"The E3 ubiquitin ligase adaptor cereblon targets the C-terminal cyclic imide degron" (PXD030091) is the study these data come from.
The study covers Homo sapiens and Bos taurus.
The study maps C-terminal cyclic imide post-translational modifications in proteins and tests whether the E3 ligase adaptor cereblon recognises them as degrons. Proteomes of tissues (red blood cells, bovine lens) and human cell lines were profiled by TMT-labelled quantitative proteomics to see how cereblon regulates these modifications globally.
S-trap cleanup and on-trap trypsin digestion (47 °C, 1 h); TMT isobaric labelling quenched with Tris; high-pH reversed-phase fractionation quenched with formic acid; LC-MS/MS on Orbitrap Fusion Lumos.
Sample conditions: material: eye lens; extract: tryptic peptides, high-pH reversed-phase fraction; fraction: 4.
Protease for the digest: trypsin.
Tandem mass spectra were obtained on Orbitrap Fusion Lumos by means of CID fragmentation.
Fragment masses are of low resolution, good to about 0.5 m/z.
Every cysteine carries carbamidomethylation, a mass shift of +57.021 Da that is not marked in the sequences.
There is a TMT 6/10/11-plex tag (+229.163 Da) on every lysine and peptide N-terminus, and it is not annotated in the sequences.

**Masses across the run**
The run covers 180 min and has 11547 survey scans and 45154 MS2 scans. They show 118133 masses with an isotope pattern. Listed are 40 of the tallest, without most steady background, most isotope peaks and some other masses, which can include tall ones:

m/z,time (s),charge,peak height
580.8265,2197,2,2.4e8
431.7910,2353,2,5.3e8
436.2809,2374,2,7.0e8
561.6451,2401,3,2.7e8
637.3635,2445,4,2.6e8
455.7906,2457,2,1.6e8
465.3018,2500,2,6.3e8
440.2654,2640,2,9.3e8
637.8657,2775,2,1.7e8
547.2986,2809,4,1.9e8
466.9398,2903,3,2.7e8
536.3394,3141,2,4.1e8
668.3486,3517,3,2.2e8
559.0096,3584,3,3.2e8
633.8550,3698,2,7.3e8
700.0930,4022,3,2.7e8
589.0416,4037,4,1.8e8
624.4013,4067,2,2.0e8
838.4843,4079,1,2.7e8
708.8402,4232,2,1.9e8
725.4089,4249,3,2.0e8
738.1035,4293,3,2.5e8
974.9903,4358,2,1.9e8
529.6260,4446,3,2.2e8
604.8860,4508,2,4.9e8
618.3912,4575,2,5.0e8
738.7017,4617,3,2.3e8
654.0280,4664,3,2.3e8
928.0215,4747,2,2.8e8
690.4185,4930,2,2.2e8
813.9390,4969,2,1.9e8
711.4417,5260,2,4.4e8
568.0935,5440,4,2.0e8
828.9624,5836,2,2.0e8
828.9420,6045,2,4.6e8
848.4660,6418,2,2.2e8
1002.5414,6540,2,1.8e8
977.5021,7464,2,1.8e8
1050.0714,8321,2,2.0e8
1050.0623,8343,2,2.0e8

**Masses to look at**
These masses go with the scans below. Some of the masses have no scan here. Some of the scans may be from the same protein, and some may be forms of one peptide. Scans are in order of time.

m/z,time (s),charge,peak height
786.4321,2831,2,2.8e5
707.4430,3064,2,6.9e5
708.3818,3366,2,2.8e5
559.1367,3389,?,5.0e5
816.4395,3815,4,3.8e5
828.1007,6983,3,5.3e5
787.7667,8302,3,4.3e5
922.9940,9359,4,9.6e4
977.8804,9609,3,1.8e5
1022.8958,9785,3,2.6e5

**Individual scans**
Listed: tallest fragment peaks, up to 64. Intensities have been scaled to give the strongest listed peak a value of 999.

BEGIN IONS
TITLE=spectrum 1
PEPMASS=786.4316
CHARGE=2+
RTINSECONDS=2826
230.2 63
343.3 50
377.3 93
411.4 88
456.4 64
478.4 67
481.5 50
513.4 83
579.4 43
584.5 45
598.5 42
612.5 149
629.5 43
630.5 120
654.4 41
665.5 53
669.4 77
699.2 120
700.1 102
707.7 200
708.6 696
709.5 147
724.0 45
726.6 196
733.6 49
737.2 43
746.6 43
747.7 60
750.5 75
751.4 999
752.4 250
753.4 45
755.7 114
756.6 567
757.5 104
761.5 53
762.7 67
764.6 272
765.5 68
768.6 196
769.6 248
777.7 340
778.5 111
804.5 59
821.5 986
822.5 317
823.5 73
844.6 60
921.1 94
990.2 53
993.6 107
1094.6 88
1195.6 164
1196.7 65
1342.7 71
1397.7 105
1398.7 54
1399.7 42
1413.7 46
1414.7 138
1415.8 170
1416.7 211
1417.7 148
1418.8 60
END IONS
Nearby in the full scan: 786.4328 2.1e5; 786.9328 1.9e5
Likeliest peptide: FTTGDAMSKR (secure)
Source protein: Coactosin-like protein (COTL1, Q2HJ57)
Peaks accounted for: b1 377.3, y5(2+) 411.4, b2 478.4, b3 579.4, y9(2+) 598.5, y4 750.5, b5 751.4, b5 M+1 752.4, parent-18(2+) 777.7, y5 821.5, y7 993.6, y8 1094.6, y9 1195.6, y9 M+1 1196.7, b9 1397.7, b9 M+1 1398.7

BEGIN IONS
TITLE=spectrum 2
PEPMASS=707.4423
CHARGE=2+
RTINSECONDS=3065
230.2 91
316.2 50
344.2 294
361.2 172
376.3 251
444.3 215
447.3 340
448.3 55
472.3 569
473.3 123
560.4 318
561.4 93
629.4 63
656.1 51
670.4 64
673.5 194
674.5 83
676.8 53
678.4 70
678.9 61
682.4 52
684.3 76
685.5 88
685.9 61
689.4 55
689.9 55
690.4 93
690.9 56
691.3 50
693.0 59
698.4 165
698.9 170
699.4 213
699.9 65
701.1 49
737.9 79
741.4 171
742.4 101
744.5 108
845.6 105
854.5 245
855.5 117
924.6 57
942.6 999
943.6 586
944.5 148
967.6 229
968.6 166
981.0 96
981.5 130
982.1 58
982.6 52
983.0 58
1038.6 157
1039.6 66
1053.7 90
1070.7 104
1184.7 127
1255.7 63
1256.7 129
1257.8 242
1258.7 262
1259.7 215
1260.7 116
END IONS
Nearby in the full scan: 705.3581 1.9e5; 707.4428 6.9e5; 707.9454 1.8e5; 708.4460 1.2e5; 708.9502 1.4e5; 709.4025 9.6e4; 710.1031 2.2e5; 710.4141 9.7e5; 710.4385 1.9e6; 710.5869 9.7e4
Likeliest peptide: NQPTAIIAK (secure)
Source protein: Transketolase (TKT, Q6B855)
Peaks accounted for: a1 316.2, b1 344.2, y1 376.3, a2 444.3, y2 447.3, y2 M+1 448.3, b2 472.3, b2 M+1 473.3, y3 560.4, y3 M+1 561.4, b4 670.4, y4 673.5, y4 M+1 674.5, parent-18(2+) 698.4, b5 741.4, b5 M+1 742.4, y5 744.5, y6 845.6, b6 854.5, b6 M+1 855.5, y7-18 924.6, y7 942.6, y7 M+1 943.6, b7 967.6, b7 M+1 968.6, b8 1038.6, b8 M+1 1039.6, y8-17 1053.7, y8 1070.7

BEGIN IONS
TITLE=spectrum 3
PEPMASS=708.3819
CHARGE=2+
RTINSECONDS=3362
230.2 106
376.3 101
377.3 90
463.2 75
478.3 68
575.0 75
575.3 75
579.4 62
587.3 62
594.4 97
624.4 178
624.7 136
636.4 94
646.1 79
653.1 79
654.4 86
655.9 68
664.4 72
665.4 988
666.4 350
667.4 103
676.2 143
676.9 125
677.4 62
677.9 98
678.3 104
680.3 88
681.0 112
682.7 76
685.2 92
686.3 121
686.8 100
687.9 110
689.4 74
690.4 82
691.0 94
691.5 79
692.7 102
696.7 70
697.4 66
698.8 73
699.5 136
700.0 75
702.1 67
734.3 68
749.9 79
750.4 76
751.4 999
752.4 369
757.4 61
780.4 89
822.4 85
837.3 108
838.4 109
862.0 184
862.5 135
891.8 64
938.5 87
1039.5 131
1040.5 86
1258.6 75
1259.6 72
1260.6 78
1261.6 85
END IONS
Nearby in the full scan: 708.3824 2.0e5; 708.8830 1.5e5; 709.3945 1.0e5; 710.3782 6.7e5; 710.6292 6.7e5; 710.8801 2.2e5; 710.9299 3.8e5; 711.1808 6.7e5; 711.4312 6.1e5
Relative to scan 1, the neutral mass is about 156.10 Da lighter. Recurring here: scan 1's b1, b2, b3 and b5. Moved by the same mass: that scan's y4 to 594.4 (y3 here), y5 to 665.4 (y4 here), y7 to 837.3 (y6 here), y8 to 938.5 (y7 here), y9 to 1039.5 (y8 here).
Likeliest peptide: FTTGDAMSK (secure)
Source protein: Coactosin-like protein (COTL1, Q2HJ57)
Peaks accounted for: y1 376.3, b1 377.3, y2 463.2, b2 478.3, b3 579.4, y3 594.4, b4 636.4, y4 665.4, y4 M+1 666.4, parent-18(2+) 699.5, b5-17 734.3, b5 751.4, b5 M+1 752.4, y5 780.4, b6 822.4, y6 837.3, y7 938.5, y8 1039.5, b8 1040.5

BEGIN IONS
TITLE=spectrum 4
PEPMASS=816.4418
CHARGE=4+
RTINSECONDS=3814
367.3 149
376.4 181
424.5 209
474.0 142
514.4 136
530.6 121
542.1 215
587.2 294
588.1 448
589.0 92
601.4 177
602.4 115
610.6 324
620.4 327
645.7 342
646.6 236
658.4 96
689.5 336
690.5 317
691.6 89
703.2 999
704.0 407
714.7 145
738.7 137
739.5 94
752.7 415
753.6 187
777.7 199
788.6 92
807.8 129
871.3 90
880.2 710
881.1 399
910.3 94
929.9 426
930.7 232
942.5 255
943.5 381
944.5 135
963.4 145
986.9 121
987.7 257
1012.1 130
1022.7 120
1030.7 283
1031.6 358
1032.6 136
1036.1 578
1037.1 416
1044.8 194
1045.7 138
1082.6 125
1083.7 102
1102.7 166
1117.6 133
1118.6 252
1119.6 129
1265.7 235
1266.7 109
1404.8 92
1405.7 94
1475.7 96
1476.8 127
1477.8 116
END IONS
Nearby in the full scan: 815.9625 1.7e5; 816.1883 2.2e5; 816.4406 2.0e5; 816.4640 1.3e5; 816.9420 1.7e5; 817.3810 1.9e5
Likeliest peptide: TEEPMETEPKGAADVEKVEEK (probable)
Source protein: Chromodomain-helicase-DNA-binding protein 4 (CHD4, Q14839, Homo sapiens)
Peaks accounted for: y4(2+) 367.3, y1 376.4, y6(2+) 610.6, y10(2+) 788.6, b12(2+) 880.2, b20(3+) 963.4, b15(2+) 1022.7, b17(2+) 1265.7

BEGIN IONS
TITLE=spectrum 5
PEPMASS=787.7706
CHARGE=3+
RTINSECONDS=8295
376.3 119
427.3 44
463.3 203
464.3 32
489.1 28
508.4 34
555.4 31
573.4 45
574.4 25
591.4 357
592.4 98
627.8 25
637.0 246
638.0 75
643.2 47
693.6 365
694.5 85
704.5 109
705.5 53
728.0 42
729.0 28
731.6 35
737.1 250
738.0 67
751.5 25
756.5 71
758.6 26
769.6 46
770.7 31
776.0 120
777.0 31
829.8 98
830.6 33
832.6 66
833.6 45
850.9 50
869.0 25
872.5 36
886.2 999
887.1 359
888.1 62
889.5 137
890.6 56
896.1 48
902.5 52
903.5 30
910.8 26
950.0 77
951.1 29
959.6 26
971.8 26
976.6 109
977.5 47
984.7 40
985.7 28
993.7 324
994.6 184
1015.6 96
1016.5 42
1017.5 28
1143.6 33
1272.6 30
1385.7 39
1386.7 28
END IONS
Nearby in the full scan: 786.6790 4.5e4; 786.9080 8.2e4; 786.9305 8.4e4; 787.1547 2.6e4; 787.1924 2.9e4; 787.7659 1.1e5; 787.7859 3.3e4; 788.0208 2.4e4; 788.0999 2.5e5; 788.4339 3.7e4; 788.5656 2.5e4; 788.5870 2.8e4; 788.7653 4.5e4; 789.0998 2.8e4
Likeliest peptide: NMADQIIQEISGQIQSK (probable)
Source protein: Transketolase (TKT, Q6B855)
Peaks accounted for: y1 376.3, y2 463.3, y2 M+1 464.3, y3-18 573.4, y3 591.4, y3 M+1 592.4, b9(2+) 637.0, b10(2+) 693.6, y4 704.5, y4 M+1 705.5, b11(2+) 737.1, b13(2+) 829.8, y5 832.6, y5 M+1 833.6, y6-17 872.5, b14(2+) 886.2, y6 889.5, y6 M+1 890.6, b6 902.5, b6 M+1 903.5, b15(2+) 950.0, y7-17 959.6, y7 976.6, y7 M+1 977.5, b16(2+) 993.7, b7 1015.6, b7 M+1 1016.5, b8 1143.6, b9 1272.6, b10 1385.7, b10 M+1 1386.7

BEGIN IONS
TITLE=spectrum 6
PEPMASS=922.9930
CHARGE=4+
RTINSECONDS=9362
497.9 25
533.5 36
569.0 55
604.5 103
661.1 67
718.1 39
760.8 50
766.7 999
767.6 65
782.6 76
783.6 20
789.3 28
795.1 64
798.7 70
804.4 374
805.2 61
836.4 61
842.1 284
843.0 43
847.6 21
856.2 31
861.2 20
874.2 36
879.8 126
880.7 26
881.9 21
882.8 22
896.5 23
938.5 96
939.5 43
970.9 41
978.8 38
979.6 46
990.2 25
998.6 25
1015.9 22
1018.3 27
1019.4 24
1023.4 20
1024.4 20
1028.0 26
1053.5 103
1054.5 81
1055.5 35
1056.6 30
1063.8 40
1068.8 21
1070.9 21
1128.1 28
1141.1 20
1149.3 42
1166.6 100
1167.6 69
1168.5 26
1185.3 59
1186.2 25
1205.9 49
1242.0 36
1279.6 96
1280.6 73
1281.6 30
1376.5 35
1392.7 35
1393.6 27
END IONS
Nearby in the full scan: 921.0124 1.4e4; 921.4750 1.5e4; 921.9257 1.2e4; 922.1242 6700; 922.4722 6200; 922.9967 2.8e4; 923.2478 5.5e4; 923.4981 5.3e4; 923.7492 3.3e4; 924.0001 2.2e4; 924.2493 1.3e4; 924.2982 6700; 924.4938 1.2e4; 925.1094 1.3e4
Likeliest peptide: GHTGIGELAAALNEFDNKIILDPMTFSEAR (secure)
Source protein: Catenin alpha-2 (CTNNA2, P26232, Homo sapiens)
Peaks accounted for: b11(2+) 604.5, b18(3+) 766.7, b19(3+) 804.4, b20(3+) 842.1, b21(3+) 879.8, y8 938.5, y8 M+1 939.5, y15(2+) 990.2, y9 1053.5, y9 M+1 1054.5, y17(2+) 1128.1, y10 1166.6, y10 M+1 1167.6, y18(2+) 1185.3, y11 1279.6, y11 M+1 1280.6, y12 1392.7, y12 M+1 1393.6

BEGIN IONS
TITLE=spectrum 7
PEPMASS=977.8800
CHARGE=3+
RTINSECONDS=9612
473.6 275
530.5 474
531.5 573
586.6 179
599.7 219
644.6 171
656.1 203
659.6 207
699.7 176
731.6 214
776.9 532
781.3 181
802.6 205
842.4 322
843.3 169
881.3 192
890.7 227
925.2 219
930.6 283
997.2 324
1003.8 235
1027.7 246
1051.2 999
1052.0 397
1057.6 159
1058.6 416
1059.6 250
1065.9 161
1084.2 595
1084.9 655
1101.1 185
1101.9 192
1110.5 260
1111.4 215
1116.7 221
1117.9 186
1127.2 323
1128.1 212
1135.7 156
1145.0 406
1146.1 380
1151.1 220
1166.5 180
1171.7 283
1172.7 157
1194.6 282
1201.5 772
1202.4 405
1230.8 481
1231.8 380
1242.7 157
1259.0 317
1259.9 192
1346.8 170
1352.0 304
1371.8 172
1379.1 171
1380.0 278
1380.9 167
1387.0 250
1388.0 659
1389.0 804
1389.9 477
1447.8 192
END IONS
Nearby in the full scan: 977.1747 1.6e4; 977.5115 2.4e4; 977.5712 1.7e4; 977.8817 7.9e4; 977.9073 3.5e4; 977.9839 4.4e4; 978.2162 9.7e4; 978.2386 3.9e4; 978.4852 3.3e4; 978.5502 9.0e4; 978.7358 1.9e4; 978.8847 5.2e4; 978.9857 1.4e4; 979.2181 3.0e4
Likeliest peptide: WDLSAQQIAELTTELIEQTKR (secure)
Source protein: Thimet oligopeptidase (THOP1, Q1JPJ8)
Peaks accounted for: b2 531.5, b3 644.6, b4 731.6, y11(2+) 781.3, b5 802.6, y13(2+) 881.3, y5 890.7, b6 930.6, y6 1003.8, b7 1058.6, b7 M+1 1059.6, y16(2+) 1065.9, y17(2+) 1101.1, y7 1116.7, y7 M+1 1117.9, y18(2+) 1145.0, b8 1171.7, b8 M+1 1172.7, y19(2+) 1201.5, b9 1242.7, y20(2+) 1259.0, y9 1346.8, b10 1371.8, y10 1447.8

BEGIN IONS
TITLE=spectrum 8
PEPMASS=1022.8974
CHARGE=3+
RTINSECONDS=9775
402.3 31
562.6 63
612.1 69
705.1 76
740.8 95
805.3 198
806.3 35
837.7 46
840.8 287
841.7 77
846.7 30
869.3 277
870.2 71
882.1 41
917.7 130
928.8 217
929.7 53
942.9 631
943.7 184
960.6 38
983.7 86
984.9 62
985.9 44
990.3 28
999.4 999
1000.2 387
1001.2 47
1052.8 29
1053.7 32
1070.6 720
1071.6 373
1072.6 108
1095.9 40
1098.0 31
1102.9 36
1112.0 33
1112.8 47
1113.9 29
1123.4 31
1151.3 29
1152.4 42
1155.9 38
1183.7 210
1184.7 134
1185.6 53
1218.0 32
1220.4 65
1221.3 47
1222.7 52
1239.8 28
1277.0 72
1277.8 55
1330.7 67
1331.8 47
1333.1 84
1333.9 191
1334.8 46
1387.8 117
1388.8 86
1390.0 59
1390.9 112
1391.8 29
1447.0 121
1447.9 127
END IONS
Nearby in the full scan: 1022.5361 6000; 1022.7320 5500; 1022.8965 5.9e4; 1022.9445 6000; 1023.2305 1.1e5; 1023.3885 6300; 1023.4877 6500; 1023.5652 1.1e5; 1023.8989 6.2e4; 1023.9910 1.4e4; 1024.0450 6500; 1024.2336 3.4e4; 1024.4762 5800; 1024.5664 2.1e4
Likeliest peptide: GHAAPILYAVWAEAGFLPESELLNLR (probable)
Source protein: Transketolase (TKT, Q6B855)
Peaks accounted for: y3 402.3, b12(2+) 740.8, b13(2+) 805.3, b14(2+) 840.8, b15(2+) 869.3, b16(2+) 942.9, b17(2+) 999.4, y9 1070.6, y9 M+1 1071.6, b19(2+) 1112.0, y10 1183.7, y10 M+1 1184.7, b21(2+) 1220.4, b10 1222.7, b22(2+) 1277.0, y11 1330.7, y11 M+1 1331.8, b23(2+) 1333.1, y12 1387.8, y12 M+1 1388.8, b25(2+) 1447.0

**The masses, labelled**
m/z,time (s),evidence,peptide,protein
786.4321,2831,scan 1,FTTGDAMSKR,COTL1
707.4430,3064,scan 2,NQPTAIIAK,TKT
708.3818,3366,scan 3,FTTGDAMSK,COTL1
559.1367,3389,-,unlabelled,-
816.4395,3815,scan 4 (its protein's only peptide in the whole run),TEEPMETEPKGAADVEKVEEK,CHD4 (rests on one peptide)
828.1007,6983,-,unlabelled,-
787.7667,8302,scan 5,NMADQIIQEISGQIQSK,TKT
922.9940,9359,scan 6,GHTGIGELAAALNEFDNKIILDPMTFSEAR,CTNNA2
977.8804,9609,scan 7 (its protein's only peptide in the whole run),WDLSAQQIAELTTELIEQTKR,THOP1 (rests on one peptide)
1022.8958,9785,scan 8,GHAAPILYAVWAEAGFLPESELLNLR,TKT

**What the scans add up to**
- Scans 1 and 3: 2 peptides of Coactosin-like protein (COTL1, Q2HJ57). These scans cover residues 64-73 of its 142 residues.
- Scans 2, 5 and 8: 3 peptides of Transketolase (TKT, Q6B855). These scans cover residues 76-101, 233-241 and 265-281 of its 623 residues.